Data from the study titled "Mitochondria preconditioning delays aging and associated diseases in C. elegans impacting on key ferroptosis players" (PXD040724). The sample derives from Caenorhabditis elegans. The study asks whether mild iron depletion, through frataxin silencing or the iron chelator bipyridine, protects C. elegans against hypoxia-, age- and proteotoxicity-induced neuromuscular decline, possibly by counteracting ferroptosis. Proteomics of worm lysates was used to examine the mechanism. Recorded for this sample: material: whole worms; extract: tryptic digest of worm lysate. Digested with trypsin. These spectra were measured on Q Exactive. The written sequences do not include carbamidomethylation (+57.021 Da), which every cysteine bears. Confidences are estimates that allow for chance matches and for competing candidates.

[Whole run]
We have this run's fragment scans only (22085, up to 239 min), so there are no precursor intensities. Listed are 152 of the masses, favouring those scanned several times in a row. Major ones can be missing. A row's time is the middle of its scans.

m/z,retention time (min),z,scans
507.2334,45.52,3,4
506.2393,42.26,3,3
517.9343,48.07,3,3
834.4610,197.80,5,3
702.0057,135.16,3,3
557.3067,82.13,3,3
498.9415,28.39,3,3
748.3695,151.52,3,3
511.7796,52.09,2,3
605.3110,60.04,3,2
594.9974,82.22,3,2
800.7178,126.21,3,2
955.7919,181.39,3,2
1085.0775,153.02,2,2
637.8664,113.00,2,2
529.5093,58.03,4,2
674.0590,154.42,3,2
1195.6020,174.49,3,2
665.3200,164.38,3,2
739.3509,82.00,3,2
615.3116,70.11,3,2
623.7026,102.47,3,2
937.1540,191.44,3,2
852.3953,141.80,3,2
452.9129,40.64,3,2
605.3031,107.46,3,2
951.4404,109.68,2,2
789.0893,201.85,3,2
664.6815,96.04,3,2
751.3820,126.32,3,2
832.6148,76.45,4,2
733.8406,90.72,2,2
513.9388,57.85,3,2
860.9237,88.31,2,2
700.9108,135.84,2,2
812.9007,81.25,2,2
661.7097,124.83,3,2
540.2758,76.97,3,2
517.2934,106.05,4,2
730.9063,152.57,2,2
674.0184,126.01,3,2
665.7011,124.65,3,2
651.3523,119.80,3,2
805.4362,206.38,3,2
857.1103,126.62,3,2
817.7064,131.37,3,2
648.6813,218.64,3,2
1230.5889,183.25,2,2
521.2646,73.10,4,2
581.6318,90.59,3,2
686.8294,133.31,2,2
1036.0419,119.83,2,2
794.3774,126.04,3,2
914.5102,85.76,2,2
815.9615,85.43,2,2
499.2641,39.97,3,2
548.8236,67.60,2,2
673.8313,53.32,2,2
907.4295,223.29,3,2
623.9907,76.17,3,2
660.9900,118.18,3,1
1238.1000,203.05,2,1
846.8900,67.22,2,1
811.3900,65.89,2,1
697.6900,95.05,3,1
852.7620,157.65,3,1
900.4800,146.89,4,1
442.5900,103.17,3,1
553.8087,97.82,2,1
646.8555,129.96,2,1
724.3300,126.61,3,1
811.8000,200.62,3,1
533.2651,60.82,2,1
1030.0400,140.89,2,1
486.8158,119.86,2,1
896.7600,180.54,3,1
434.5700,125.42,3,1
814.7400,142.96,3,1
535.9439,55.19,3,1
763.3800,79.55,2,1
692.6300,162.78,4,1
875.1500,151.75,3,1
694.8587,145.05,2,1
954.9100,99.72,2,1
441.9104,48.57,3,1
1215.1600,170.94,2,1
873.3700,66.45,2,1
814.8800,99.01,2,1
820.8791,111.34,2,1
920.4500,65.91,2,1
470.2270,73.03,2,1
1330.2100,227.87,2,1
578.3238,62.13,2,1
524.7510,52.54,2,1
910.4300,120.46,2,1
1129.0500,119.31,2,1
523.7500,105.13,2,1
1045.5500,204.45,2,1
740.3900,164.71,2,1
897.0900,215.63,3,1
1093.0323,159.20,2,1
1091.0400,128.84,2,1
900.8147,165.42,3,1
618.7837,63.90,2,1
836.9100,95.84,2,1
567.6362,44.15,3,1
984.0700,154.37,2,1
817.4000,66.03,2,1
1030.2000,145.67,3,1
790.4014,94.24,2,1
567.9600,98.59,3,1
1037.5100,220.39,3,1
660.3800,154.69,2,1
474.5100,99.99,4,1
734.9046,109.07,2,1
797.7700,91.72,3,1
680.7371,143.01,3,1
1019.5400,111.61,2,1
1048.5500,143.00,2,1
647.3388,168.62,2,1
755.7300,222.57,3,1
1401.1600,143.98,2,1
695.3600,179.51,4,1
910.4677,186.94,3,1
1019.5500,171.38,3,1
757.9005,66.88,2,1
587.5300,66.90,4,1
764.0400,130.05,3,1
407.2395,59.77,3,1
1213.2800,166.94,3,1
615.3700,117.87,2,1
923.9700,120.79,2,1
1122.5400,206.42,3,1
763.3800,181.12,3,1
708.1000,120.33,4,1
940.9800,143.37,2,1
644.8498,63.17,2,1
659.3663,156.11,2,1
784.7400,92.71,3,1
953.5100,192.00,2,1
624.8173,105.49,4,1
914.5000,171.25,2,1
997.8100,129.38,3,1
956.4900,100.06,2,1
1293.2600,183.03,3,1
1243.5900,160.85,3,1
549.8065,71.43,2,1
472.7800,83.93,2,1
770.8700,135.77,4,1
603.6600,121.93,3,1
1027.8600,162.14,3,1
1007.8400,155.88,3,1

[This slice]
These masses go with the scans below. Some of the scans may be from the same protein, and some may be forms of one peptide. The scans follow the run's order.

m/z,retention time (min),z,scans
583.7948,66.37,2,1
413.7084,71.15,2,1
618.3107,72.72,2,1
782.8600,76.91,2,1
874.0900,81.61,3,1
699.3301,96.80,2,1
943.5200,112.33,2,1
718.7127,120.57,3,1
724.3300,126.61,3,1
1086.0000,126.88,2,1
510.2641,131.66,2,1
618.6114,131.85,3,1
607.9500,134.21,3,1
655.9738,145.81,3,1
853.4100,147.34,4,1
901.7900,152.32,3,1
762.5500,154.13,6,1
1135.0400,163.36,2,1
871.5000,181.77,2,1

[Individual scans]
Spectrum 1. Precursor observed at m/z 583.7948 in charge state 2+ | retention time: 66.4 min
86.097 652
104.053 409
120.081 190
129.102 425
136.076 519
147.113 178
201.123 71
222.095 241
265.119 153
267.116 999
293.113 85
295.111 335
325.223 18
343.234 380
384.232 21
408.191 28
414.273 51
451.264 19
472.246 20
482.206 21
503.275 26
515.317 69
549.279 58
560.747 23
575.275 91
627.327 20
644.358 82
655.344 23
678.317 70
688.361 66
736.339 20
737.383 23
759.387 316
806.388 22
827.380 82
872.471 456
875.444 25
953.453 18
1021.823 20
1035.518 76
Best hit: MYLDETAPVK, probability 99%
Protein: Aspartate aminotransferase, cytoplasmic (got-1.2, Q22067)
Peaks accounted for:
86.097 652 imm. L/I
104.053 409 imm. M
120.081 190 unknown
129.102 425 y1-H2O
136.076 519 imm. Y
147.113 178 y1
201.123 71 unknown
222.095 241 unknown
265.119 153 unknown
267.116 999 a2
293.113 85 unknown
295.111 335 b2
325.223 18 y3-H2O
343.234 380 y3
384.232 21 unknown
408.191 28 b3
414.273 51 y4
451.264 19 unknown
472.246 20 unknown
482.206 21 unknown
503.275 26 unknown
515.317 69 y5
549.279 58 unknown
560.747 23 unknown
575.275 91 p-NH3++
627.327 20 y6-NH3
644.358 82 y6
655.344 23 unknown
678.317 70 unknown
688.361 66 unknown
736.339 20 unknown
737.383 23 unknown
759.387 316 y7
806.388 22 unknown
827.380 82 unknown
872.471 456 y8
875.444 25 unknown
953.453 18 unknown
1021.823 20 unknown
1035.518 76 unknown

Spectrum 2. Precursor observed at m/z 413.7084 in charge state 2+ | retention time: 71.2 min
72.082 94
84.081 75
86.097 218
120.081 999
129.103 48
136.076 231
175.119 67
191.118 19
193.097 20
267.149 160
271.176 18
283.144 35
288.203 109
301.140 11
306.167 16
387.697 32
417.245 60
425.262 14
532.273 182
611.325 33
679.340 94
Best hit: ASADGHLR, probability 55%
Protein: Probable tRNA N6-adenosine threonylcarbamoyltransferase, mitochondrial (C01G10.10, Q93170), if the peptide is right
Peaks accounted for:
72.082 94 unknown
84.081 75 unknown
86.097 218 imm. L/I
120.081 999 unknown
129.103 48 unknown
136.076 231 unknown
175.119 67 y1
191.118 19 unknown
193.097 20 unknown
267.149 160 unknown
271.176 18 y2-NH3
283.144 35 unknown
288.203 109 y2
301.140 11 unknown
306.167 16 unknown
387.697 32 unknown
417.245 60 unknown
425.262 14 y3
532.273 182 unknown
611.325 33 unknown
679.340 94 unknown

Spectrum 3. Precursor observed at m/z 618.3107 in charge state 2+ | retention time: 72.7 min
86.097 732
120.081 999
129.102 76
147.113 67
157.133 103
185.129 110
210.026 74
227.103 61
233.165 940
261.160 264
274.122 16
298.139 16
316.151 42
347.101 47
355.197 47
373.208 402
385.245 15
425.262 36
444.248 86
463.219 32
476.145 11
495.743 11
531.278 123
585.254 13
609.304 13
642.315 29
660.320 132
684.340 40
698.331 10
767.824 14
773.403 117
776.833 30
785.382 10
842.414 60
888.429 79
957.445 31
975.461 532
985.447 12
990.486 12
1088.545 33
Best hit: FLSDLESAPEK, probability 99%
Protein: Aspartate aminotransferase, cytoplasmic (got-1.2, Q22067)
Peaks accounted for:
86.097 732 imm. L/I
120.081 999 imm. F
129.102 76 y1-H2O
147.113 67 y1
157.133 103 unknown
185.129 110 unknown
210.026 74 unknown
227.103 61 int(PE)
233.165 940 a2
261.160 264 b2
274.122 16 unknown
298.139 16 int(APE)
316.151 42 int(LSD)
347.101 47 unknown
355.197 47 y3-H2O
373.208 402 y3
385.245 15 unknown
425.262 36 unknown
444.248 86 y4
463.219 32 b4
476.145 11 unknown
495.743 11 unknown
531.278 123 y5
585.254 13 unknown
609.304 13 p-H2O++
642.315 29 y6-H2O
660.320 132 y6
684.340 40 unknown
698.331 10 unknown
767.824 14 unknown
773.403 117 y7
776.833 30 unknown
785.382 10 unknown
842.414 60 unknown
888.429 79 y8
957.445 31 y9-H2O
975.461 532 y9
985.447 12 unknown
990.486 12 unknown
1088.545 33 y10

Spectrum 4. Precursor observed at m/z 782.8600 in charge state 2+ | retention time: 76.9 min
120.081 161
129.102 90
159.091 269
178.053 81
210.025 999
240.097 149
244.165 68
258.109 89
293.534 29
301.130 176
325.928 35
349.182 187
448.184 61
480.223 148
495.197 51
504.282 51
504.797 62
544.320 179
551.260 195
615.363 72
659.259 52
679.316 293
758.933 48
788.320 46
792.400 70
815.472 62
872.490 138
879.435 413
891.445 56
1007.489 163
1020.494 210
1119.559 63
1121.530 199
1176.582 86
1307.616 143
Best hit: EQWNQSIQAMSSR, probability 99%
Protein: Aspartate aminotransferase, cytoplasmic (got-1.2, Q22067)
Peaks accounted for:
120.081 161 unknown
129.102 90 unknown
159.091 269 imm. W
178.053 81 unknown
210.025 999 unknown
240.097 149 b2-H2O
244.165 68 unknown
258.109 89 b2
293.534 29 unknown
301.130 176 int(WN)
325.928 35 unknown
349.182 187 y3
448.184 61 unknown
480.223 148 y4
495.197 51 unknown
504.282 51 unknown
504.797 62 unknown
544.320 179 unknown
551.260 195 y5
615.363 72 unknown
659.259 52 unknown
679.316 293 y6
758.933 48 unknown
788.320 46 unknown
792.400 70 y7
815.472 62 unknown
872.490 138 unknown
879.435 413 y8
891.445 56 unknown
1007.489 163 y9
1020.494 210 unknown
1119.559 63 unknown
1121.530 199 y10
1176.582 86 unknown
1307.616 143 y11

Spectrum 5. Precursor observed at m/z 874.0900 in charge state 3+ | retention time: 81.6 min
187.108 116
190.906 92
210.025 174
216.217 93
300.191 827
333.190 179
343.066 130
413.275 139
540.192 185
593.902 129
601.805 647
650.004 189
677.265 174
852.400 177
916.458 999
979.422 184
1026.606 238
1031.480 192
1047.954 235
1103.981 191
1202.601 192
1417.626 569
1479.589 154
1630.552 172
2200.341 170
Best hit: SVIILHGCAHNPTGMDPTQEQWK as its M+1 isotope, probability 90%
Protein: Aspartate aminotransferase, cytoplasmic (got-1.2, Q22067)
Peaks accounted for:
187.108 116 b2
190.906 92 unknown
210.025 174 unknown
216.217 93 unknown
300.191 827 b3
333.190 179 y2
343.066 130 unknown
413.275 139 b4
540.192 185 unknown
593.902 129 unknown
601.805 647 b11++
650.004 189 unknown
677.265 174 unknown
852.400 177 b16++
916.458 999 y7
979.422 184 unknown
1026.606 238 unknown
1031.480 192 y8
1047.954 235 unknown
1103.981 191 y19++
1202.601 192 b11
1417.626 569 y12
1479.589 154 unknown
1630.552 172 unknown
2200.341 170 unknown

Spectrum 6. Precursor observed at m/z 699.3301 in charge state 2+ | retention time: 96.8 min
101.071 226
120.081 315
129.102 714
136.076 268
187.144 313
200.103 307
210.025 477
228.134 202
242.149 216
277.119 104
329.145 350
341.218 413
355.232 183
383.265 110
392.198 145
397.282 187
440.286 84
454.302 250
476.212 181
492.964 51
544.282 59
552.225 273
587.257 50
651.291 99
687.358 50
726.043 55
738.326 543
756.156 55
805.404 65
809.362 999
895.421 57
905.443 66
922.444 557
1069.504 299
Best hit: AGAEFLASVCNMK, probability 99%
Protein: Aspartate aminotransferase, cytoplasmic (got-1.2, Q22067)
Peaks accounted for:
101.071 226 a2
120.081 315 imm. F
129.102 714 y1-H2O
136.076 268 unknown
187.144 313 unknown
200.103 307 b3
210.025 477 unknown
228.134 202 unknown
242.149 216 unknown
277.119 104 int(EF)
329.145 350 b4
341.218 413 unknown
355.232 183 unknown
383.265 110 unknown
392.198 145 y3
397.282 187 unknown
440.286 84 unknown
454.302 250 unknown
476.212 181 b5
492.964 51 unknown
544.282 59 unknown
552.225 273 y4
587.257 50 unknown
651.291 99 y5
687.358 50 unknown
726.043 55 unknown
738.326 543 y6
756.156 55 unknown
805.404 65 unknown
809.362 999 y7
895.421 57 unknown
905.443 66 unknown
922.444 557 y8
1069.504 299 y9

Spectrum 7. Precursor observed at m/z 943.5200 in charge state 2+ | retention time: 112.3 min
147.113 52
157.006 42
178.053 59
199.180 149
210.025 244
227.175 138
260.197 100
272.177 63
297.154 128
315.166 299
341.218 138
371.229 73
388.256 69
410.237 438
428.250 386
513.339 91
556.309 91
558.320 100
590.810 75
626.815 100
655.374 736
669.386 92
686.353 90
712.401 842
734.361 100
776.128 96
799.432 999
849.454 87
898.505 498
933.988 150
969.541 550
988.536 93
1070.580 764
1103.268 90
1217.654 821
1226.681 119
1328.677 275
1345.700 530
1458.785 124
Best hit: LINSLQFTAVSGPPGGVTK, probability 99%
Protein: Putative phospholipase B-like 1 (Y37D8A.2, Q9XWV2)
Peaks accounted for:
147.113 52 y1
157.006 42 unknown
178.053 59 unknown
199.180 149 a2
210.025 244 unknown
227.175 138 b2
260.197 100 unknown
272.177 63 unknown
297.154 128 int(INS-H2O)
315.166 299 int(INS)
341.218 138 b3
371.229 73 unknown
388.256 69 unknown
410.237 438 b4-H2O
428.250 386 b4
513.339 91 unknown
556.309 91 unknown
558.320 100 y6
590.810 75 unknown
626.815 100 unknown
655.374 736 y7
669.386 92 b6
686.353 90 unknown
712.401 842 y8
734.361 100 unknown
776.128 96 unknown
799.432 999 y9
849.454 87 unknown
898.505 498 y10
933.988 150 unknown
969.541 550 y11
988.536 93 b9
1070.580 764 y12
1103.268 90 unknown
1217.654 821 y13
1226.681 119 unknown
1328.677 275 y14-NH3
1345.700 530 y14
1458.785 124 y15

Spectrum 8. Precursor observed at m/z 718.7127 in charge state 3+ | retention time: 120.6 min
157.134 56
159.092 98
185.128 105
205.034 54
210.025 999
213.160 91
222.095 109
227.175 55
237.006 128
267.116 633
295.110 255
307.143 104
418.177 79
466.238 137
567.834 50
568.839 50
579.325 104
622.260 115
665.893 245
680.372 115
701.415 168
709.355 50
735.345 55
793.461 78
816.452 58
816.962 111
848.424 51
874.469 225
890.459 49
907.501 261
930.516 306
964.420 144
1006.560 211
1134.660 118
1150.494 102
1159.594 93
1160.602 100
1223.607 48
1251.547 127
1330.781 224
Relative to scan 1, the neutral mass is about 987.54 Da heavier. Shared peaks include scan 1's b2. Shifted by that mass: that scan's y1 to 1134.660 (y10 here), y3 to 1330.781 (y12 here).
Best hit: MYLDETAPVKVNLTIGAYR, probability 99%
Protein: Aspartate aminotransferase, cytoplasmic (got-1.2, Q22067)
Peaks accounted for:
157.134 56 unknown
159.092 98 unknown
185.128 105 unknown
205.034 54 unknown
210.025 999 unknown
213.160 91 unknown
222.095 109 unknown
227.175 55 unknown
237.006 128 unknown
267.116 633 a2
295.110 255 b2
307.143 104 unknown
418.177 79 unknown
466.238 137 y4
567.834 50 y10++
568.839 50 unknown
579.325 104 y5
622.260 115 unknown
665.893 245 y12++
680.372 115 y6
701.415 168 y13++
709.355 50 unknown
735.345 55 unknown
793.461 78 y7
816.452 58 y15++
816.962 111 unknown
848.424 51 unknown
874.469 225 unknown
890.459 49 y8-NH3
907.501 261 y8
930.516 306 y17++
964.420 144 unknown
1006.560 211 y9
1134.660 118 y10
1150.494 102 unknown
1159.594 93 unknown
1160.602 100 unknown
1223.607 48 unknown
1251.547 127 unknown
1330.781 224 y12
Probably mixed in: IATWNDLWECK/2 at m/z 718.34, with 185.128 = b2, 307.143 = y2, 622.260 = y4, 735.345 = y5, 964.420 = y7, 1150.494 = y8, 1251.547 = y9

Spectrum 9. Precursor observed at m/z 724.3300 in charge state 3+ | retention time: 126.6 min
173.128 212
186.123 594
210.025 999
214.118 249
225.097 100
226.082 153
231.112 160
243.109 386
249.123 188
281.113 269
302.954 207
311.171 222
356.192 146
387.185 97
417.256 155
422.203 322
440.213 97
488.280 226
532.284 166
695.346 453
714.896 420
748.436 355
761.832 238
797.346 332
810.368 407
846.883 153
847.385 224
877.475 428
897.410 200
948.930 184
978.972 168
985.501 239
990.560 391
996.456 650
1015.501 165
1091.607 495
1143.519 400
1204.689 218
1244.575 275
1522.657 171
Best hit: AGFTTVADYTFWDYDNKR as its M+1 isotope, probability 99%
Protein: Aspartate aminotransferase, cytoplasmic (got-1.2, Q22067)
Peaks accounted for:
173.128 212 unknown
186.123 594 unknown
210.025 999 unknown
214.118 249 unknown
225.097 100 unknown
226.082 153 unknown
231.112 160 unknown
243.109 386 unknown
249.123 188 unknown
281.113 269 unknown
302.954 207 unknown
311.171 222 unknown
356.192 146 unknown
387.185 97 int(TVAD)
417.256 155 y3
422.203 322 unknown
440.213 97 unknown
488.280 226 unknown
532.284 166 y4
695.346 453 y5
714.896 420 unknown
748.436 355 unknown
761.832 238 y11++
797.346 332 y12++
810.368 407 y6
846.883 153 y13++
847.385 224 y13++ M+1
877.475 428 unknown
897.410 200 y14++
948.930 184 unknown
978.972 168 unknown
985.501 239 unknown
990.560 391 unknown
996.456 650 y7
1015.501 165 unknown
1091.607 495 unknown
1143.519 400 y8
1204.689 218 unknown
1244.575 275 y9
1522.657 171 y11

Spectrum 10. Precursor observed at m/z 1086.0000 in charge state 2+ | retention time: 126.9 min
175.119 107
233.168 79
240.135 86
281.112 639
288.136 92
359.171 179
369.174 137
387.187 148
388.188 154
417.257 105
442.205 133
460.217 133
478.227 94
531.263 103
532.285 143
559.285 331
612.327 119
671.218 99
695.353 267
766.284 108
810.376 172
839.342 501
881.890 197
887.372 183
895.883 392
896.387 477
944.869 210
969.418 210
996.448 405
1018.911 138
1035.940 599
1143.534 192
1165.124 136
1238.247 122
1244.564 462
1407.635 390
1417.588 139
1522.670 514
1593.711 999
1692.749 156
Best hit: AGFTTVADYTFWDYDNKR as its M+1 isotope, probability 99%
Protein: Aspartate aminotransferase, cytoplasmic (got-1.2, Q22067)
Peaks accounted for:
175.119 107 y1
233.168 79 unknown
240.135 86 unknown
281.112 639 unknown
288.136 92 unknown
359.171 179 b4-H2O
369.174 137 unknown
387.187 148 int(TVAD)
388.188 154 unknown
417.257 105 y3
442.205 133 unknown
460.217 133 b5-H2O
478.227 94 b5
531.263 103 unknown
532.285 143 y4
559.285 331 b6-H2O
612.327 119 unknown
671.218 99 unknown
695.353 267 y5
766.284 108 unknown
810.376 172 y6
839.342 501 unknown
881.890 197 unknown
887.372 183 unknown
895.883 392 unknown
896.387 477 unknown
944.869 210 unknown
969.418 210 unknown
996.448 405 y7
1018.911 138 unknown
1035.940 599 unknown
1143.534 192 y8
1165.124 136 unknown
1238.247 122 unknown
1244.564 462 y9
1407.635 390 y10
1417.588 139 unknown
1522.670 514 y11
1593.711 999 y12
1692.749 156 y13

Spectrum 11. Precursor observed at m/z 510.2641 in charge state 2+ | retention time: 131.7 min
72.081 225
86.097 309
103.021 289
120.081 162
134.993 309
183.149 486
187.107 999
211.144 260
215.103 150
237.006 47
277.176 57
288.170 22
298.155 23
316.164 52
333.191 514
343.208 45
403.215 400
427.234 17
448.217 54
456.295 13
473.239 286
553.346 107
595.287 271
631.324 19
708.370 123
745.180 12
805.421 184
Best hit: DVPIFDWK, probability 99%
Protein: Putative phospholipase B-like 1 (Y37D8A.2, Q9XWV2)
Peaks accounted for:
72.081 225 imm. V
86.097 309 imm. L/I
103.021 289 unknown
120.081 162 imm. F
134.993 309 unknown
183.149 486 int(PI-CO)
187.107 999 a2
211.144 260 int(PI)
215.103 150 b2
237.006 47 unknown
277.176 57 unknown
288.170 22 unknown
298.155 23 unknown
316.164 52 y2-NH3
333.191 514 y2
343.208 45 unknown
403.215 400 y6++
427.234 17 unknown
448.217 54 y3
456.295 13 unknown
473.239 286 int(PIFD)
553.346 107 unknown
595.287 271 y4
631.324 19 unknown
708.370 123 y5
745.180 12 unknown
805.421 184 y6

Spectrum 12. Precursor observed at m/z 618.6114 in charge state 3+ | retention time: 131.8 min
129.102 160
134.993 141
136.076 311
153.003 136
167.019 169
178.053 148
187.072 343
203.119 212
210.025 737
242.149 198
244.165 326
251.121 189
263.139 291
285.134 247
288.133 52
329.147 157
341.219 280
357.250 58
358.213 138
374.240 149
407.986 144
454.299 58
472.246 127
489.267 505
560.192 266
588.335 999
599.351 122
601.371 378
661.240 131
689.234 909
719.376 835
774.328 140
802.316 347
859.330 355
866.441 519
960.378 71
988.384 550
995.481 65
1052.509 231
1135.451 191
Best hit: HFCDELGEFMVDNLK, probability 99%
Protein: Putative phospholipase B-like 1 (Y37D8A.2, Q9XWV2)
Peaks accounted for:
129.102 160 y1-H2O
134.993 141 unknown
136.076 311 unknown
153.003 136 unknown
167.019 169 unknown
178.053 148 unknown
187.072 343 int(GE)
203.119 212 unknown
210.025 737 unknown
242.149 198 unknown
244.165 326 unknown
251.121 189 unknown
263.139 291 unknown
285.134 247 b2
288.133 52 unknown
329.147 157 int(VDN)
341.219 280 unknown
357.250 58 unknown
358.213 138 unknown
374.240 149 y3
407.986 144 unknown
454.299 58 unknown
472.246 127 unknown
489.267 505 y4
560.192 266 b4
588.335 999 y5
599.351 122 unknown
601.371 378 unknown
661.240 131 a5
689.234 909 b5
719.376 835 y6
774.328 140 a6
802.316 347 b6
859.330 355 unknown
866.441 519 y7
960.378 71 unknown
988.384 550 b8
995.481 65 y8
1052.509 231 y9
1135.451 191 b9

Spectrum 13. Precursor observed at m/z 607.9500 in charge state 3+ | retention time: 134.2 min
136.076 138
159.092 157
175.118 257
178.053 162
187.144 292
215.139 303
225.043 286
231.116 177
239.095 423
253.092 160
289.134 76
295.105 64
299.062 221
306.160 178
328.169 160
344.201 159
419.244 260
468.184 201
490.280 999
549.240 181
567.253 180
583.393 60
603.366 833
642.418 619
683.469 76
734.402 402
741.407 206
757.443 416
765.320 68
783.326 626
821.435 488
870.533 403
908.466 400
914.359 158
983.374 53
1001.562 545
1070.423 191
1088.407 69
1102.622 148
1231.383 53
Best hit: DHNTVTDMSSMIALMR, probability 99%
Protein: Putative phospholipase B-like 1 (Y37D8A.2, Q9XWV2)
Peaks accounted for:
136.076 138 unknown
159.092 157 unknown
175.118 257 y1
178.053 162 unknown
187.144 292 unknown
215.139 303 unknown
225.043 286 unknown
231.116 177 unknown
239.095 423 unknown
253.092 160 b2
289.134 76 y2-NH3
295.105 64 unknown
299.062 221 unknown
306.160 178 y2
328.169 160 unknown
344.201 159 unknown
419.244 260 y3
468.184 201 b4
490.280 999 y4
549.240 181 b5-H2O
567.253 180 b5
583.393 60 unknown
603.366 833 y5
642.418 619 unknown
683.469 76 unknown
734.402 402 y6
741.407 206 unknown
757.443 416 unknown
765.320 68 b7-H2O
783.326 626 b7
821.435 488 y7
870.533 403 unknown
908.466 400 y8
914.359 158 b8
983.374 53 b9-H2O
1001.562 545 unknown
1070.423 191 b10-H2O
1088.407 69 unknown
1102.622 148 unknown
1231.383 53 unknown

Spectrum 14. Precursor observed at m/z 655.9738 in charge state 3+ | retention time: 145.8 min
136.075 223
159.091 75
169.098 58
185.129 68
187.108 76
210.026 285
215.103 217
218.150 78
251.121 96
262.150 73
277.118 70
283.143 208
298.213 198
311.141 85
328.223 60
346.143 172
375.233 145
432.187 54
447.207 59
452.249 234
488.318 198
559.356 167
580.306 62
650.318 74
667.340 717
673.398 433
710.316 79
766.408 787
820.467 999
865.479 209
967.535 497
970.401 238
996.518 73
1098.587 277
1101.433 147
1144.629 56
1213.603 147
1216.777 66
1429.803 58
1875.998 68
Best hit: YFVDQGMEMVVSQSFAK, probability 99%
Protein: Aspartate aminotransferase, cytoplasmic (got-1.2, Q22067)
Peaks accounted for:
136.075 223 imm. Y
159.091 75 unknown
169.098 58 int(VS-H2O)
185.129 68 unknown
187.108 76 int(VS)
210.026 285 unknown
215.103 217 unknown
218.150 78 y2
251.121 96 unknown
262.150 73 unknown
277.118 70 unknown
283.143 208 a2
298.213 198 unknown
311.141 85 b2
328.223 60 unknown
346.143 172 unknown
375.233 145 unknown
432.187 54 unknown
447.207 59 unknown
452.249 234 y4
488.318 198 unknown
559.356 167 unknown
580.306 62 y5
650.318 74 y6-NH3
667.340 717 y6
673.398 433 unknown
710.316 79 b6
766.408 787 y7
820.467 999 unknown
865.479 209 y8
967.535 497 unknown
970.401 238 b8
996.518 73 y9
1098.587 277 unknown
1101.433 147 b9
1144.629 56 unknown
1213.603 147 unknown
1216.777 66 unknown
1429.803 58 unknown
1875.998 68 unknown
Probably mixed in: VDMFFNALISR/2 at m/z 656.84, with 215.103 = b2, 262.150 = y2, 346.143 = b3, 375.233 = y3, 488.318 = y4, 559.356 = y5, 673.398 = y6, 820.467 = y7, 967.535 = y8, 1213.603 = y10

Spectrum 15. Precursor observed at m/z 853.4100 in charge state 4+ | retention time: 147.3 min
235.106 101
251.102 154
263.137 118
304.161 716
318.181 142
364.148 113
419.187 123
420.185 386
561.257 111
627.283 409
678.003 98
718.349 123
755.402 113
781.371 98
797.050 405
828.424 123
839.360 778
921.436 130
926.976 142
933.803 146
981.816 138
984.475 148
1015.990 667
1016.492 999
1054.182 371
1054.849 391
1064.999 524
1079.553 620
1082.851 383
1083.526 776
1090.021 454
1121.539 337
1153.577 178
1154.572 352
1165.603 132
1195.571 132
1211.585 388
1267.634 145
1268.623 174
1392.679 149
Best hit: YSTDFYVLDKFPLSVRPFYTMPDAHDER as its M+1 isotope, probability 90%
Protein: Aspartate--tRNA ligase, cytoplasmic (dars-1, Q03577)
Peaks accounted for:
235.106 101 unknown
251.102 154 b2
263.137 118 unknown
304.161 716 y2
318.181 142 unknown
364.148 113 int(TDF)
419.187 123 y3
420.185 386 y7++
561.257 111 unknown
627.283 409 y5
678.003 98 unknown
718.349 123 unknown
755.402 113 unknown
781.371 98 unknown
797.050 405 unknown
828.424 123 unknown
839.360 778 y7
921.436 130 unknown
926.976 142 unknown
933.803 146 unknown
981.816 138 y24+++
984.475 148 unknown
1015.990 667 y17++
1016.492 999 y17++ M+1
1054.182 371 unknown
1054.849 391 unknown
1064.999 524 unknown
1079.553 620 b18-H2O++
1082.851 383 y27+++
1083.526 776 unknown
1090.021 454 unknown
1121.539 337 unknown
1153.577 178 y19++
1154.572 352 unknown
1165.603 132 unknown
1195.571 132 unknown
1211.585 388 unknown
1267.634 145 y21++
1268.623 174 unknown
1392.679 149 unknown

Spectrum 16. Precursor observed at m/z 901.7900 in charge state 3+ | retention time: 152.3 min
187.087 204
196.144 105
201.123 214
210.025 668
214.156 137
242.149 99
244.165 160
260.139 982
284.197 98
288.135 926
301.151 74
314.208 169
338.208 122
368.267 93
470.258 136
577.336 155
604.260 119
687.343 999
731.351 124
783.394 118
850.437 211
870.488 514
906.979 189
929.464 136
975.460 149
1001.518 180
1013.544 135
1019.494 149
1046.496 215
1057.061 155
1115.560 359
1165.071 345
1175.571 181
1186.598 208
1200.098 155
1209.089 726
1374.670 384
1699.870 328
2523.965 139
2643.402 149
Best hit: TWSSESNVLGTEILANWKPQWEK, probability 90%
Protein: Protein lilliputian (spat-2, A0A1I6CM95)
Peaks accounted for:
187.087 204 unknown
196.144 105 unknown
201.123 214 unknown
210.025 668 unknown
214.156 137 unknown
242.149 99 unknown
244.165 160 unknown
260.139 982 a2
284.197 98 unknown
288.135 926 b2
301.151 74 int(SNV)
314.208 169 unknown
338.208 122 unknown
368.267 93 unknown
470.258 136 unknown
577.336 155 unknown
604.260 119 unknown
687.343 999 y5
731.351 124 unknown
783.394 118 unknown
850.437 211 y14++
870.488 514 unknown
906.979 189 y15++
929.464 136 unknown
975.460 149 unknown
1001.518 180 y7
1013.544 135 y17++
1019.494 149 unknown
1046.496 215 unknown
1057.061 155 y18++
1115.560 359 y8
1165.071 345 unknown
1175.571 181 unknown
1186.598 208 y9
1200.098 155 y21-NH3++
1209.089 726 unknown
1374.670 384 unknown
1699.870 328 y14
2523.965 139 unknown
2643.402 149 unknown

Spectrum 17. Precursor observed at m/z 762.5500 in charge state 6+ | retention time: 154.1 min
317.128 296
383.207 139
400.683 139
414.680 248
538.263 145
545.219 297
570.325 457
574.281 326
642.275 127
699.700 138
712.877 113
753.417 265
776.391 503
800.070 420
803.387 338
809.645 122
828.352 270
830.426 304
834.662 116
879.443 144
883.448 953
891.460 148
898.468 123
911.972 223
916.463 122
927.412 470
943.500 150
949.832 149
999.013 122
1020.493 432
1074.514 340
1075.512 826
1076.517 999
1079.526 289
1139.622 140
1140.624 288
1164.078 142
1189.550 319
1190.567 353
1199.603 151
Best hit: TEEGQPWVLPVVHETEVEIAN(+0.98)DTSLNHEYLPVLGHEGFRK, probability 40%; or TEEGQPWVLPVVHETEVEIANDTSLN(+0.98)HEYLPVLGHEGFRK, probability 40%; or TEEGQPWVLPVVHETEVEIANDTSLNHEYLPVLGHEGFRK as its M+1 isotope, probability 10%
Either deamidation, or the instrument picked a heavier isotope.
Protein: Aspartate aminotransferase, cytoplasmic (got-1.2, Q22067)
Fragments explained for the leading candidate:
317.128 296 unknown
383.207 139 int(PWV)
400.683 139 unknown
414.680 248 unknown
538.263 145 unknown
545.219 297 b5
570.325 457 y10++
574.281 326 unknown
642.275 127 b6
699.700 138 y18+++
712.877 113 unknown
753.417 265 unknown
776.391 503 y20+++
800.070 420 y21+++
803.387 338 unknown
809.645 122 unknown
828.352 270 b7
830.426 304 y7
834.662 116 unknown
879.443 144 unknown
883.448 953 unknown
891.460 148 unknown
898.468 123 y15++
911.972 223 unknown
916.463 122 b16++
927.412 470 b8
943.500 150 y8
949.832 149 unknown
999.013 122 unknown
1020.493 432 unknown
1074.514 340 unknown
1075.512 826 unknown
1076.517 999 unknown
1079.526 289 unknown
1139.622 140 y10
1140.624 288 unknown
1164.078 142 y20++
1189.550 319 unknown
1190.567 353 y21-H2O++
1199.603 151 y21++

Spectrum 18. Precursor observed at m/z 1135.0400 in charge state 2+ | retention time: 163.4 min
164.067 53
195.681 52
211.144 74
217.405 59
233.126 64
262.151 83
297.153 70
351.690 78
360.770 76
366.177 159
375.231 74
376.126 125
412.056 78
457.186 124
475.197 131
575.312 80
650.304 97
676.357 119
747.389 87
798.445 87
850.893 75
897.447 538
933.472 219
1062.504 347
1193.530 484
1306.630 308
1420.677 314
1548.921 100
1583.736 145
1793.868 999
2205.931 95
Best hit: no confident match

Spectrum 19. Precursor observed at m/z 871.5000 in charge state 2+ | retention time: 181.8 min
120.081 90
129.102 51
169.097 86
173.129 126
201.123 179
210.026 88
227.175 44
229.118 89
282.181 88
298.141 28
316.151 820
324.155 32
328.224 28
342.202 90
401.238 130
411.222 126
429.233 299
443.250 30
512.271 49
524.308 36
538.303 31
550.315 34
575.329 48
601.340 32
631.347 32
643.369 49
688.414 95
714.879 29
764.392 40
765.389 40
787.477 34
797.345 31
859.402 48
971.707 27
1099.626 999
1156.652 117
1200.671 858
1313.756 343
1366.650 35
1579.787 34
Best hit: SLDLITPNTVLTWIR, probability 99%
Protein: Putative phospholipase B-like 1 (Y37D8A.2, Q9XWV2)
Peaks accounted for:
120.081 90 unknown
129.102 51 unknown
169.097 86 unknown
173.129 126 a2
201.123 179 b2
210.026 88 unknown
227.175 44 int(LI)
229.118 89 int(LD)
282.181 88 unknown
298.141 28 b3-H2O
316.151 820 b3
324.155 32 unknown
328.224 28 int(LIT)
342.202 90 int(LDL)
401.238 130 a4
411.222 126 b4-H2O
429.233 299 b4
443.250 30 int(DLIT)
512.271 49 unknown
524.308 36 b5-H2O
538.303 31 unknown
550.315 34 y9++
575.329 48 y4
601.340 32 unknown
631.347 32 unknown
643.369 49 b6
688.414 95 y5
714.879 29 unknown
764.392 40 unknown
765.389 40 unknown
787.477 34 y6
797.345 31 unknown
859.402 48 unknown
971.707 27 unknown
1099.626 999 y9
1156.652 117 unknown
1200.671 858 y10
1313.756 343 y11
1366.650 35 unknown
1579.787 34 unknown

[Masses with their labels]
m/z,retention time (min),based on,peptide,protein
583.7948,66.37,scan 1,MYLDETAPVK,got-1.2
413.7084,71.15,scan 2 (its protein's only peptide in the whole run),ASADGHLR (uncertain),"C01G10.10, if the peptide is right (rests on one peptide)"
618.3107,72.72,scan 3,FLSDLESAPEK,got-1.2
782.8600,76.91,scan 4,EQWNQSIQAMSSR,got-1.2
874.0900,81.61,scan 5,SVIILHGCAHNPTGMDPTQEQWK as its M+1 isotope,got-1.2
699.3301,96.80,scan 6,AGAEFLASVCNMK,got-1.2
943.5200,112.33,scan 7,LINSLQFTAVSGPPGGVTK,Y37D8A.2
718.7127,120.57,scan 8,MYLDETAPVKVNLTIGAYR,got-1.2
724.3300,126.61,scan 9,AGFTTVADYTFWDYDNKR as its M+1 isotope,got-1.2
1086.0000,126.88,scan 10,AGFTTVADYTFWDYDNKR as its M+1 isotope,got-1.2
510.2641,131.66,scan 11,DVPIFDWK,Y37D8A.2
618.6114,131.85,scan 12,HFCDELGEFMVDNLK,Y37D8A.2
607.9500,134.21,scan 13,DHNTVTDMSSMIALMR,Y37D8A.2
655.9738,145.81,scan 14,YFVDQGMEMVVSQSFAK,got-1.2
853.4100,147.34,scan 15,YSTDFYVLDKFPLSVRPFYTMPDAHDER as its M+1 isotope,dars-1
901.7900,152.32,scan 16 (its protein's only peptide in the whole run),TWSSESNVLGTEILANWKPQWEK,spat-2 (rests on one peptide)
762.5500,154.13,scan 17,TEEGQPWVLPVVHETEVEIAN(+0.98)DTSLNHEYLPVLGHEGFRK (uncertain),got-1.2
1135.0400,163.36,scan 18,unassigned,-
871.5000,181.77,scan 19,SLDLITPNTVLTWIR,Y37D8A.2

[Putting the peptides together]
- Scans 1, 3, 4, 5, 6, 8, 9, 10, 14 and 17: 9 peptides of Aspartate aminotransferase, cytoplasmic (got-1.2, Q22067). These scans cover residues 21-79, 112-124, 143-160, 166-199, 235-251 and 310-322 of its 408 residues.
- Scans 7, 11, 12, 13 and 19: 5 peptides of Putative phospholipase B-like 1 (Y37D8A.2, Q9XWV2). These scans cover residues 116-130, 292-306, 424-439 and 498-524 of its 571 residues.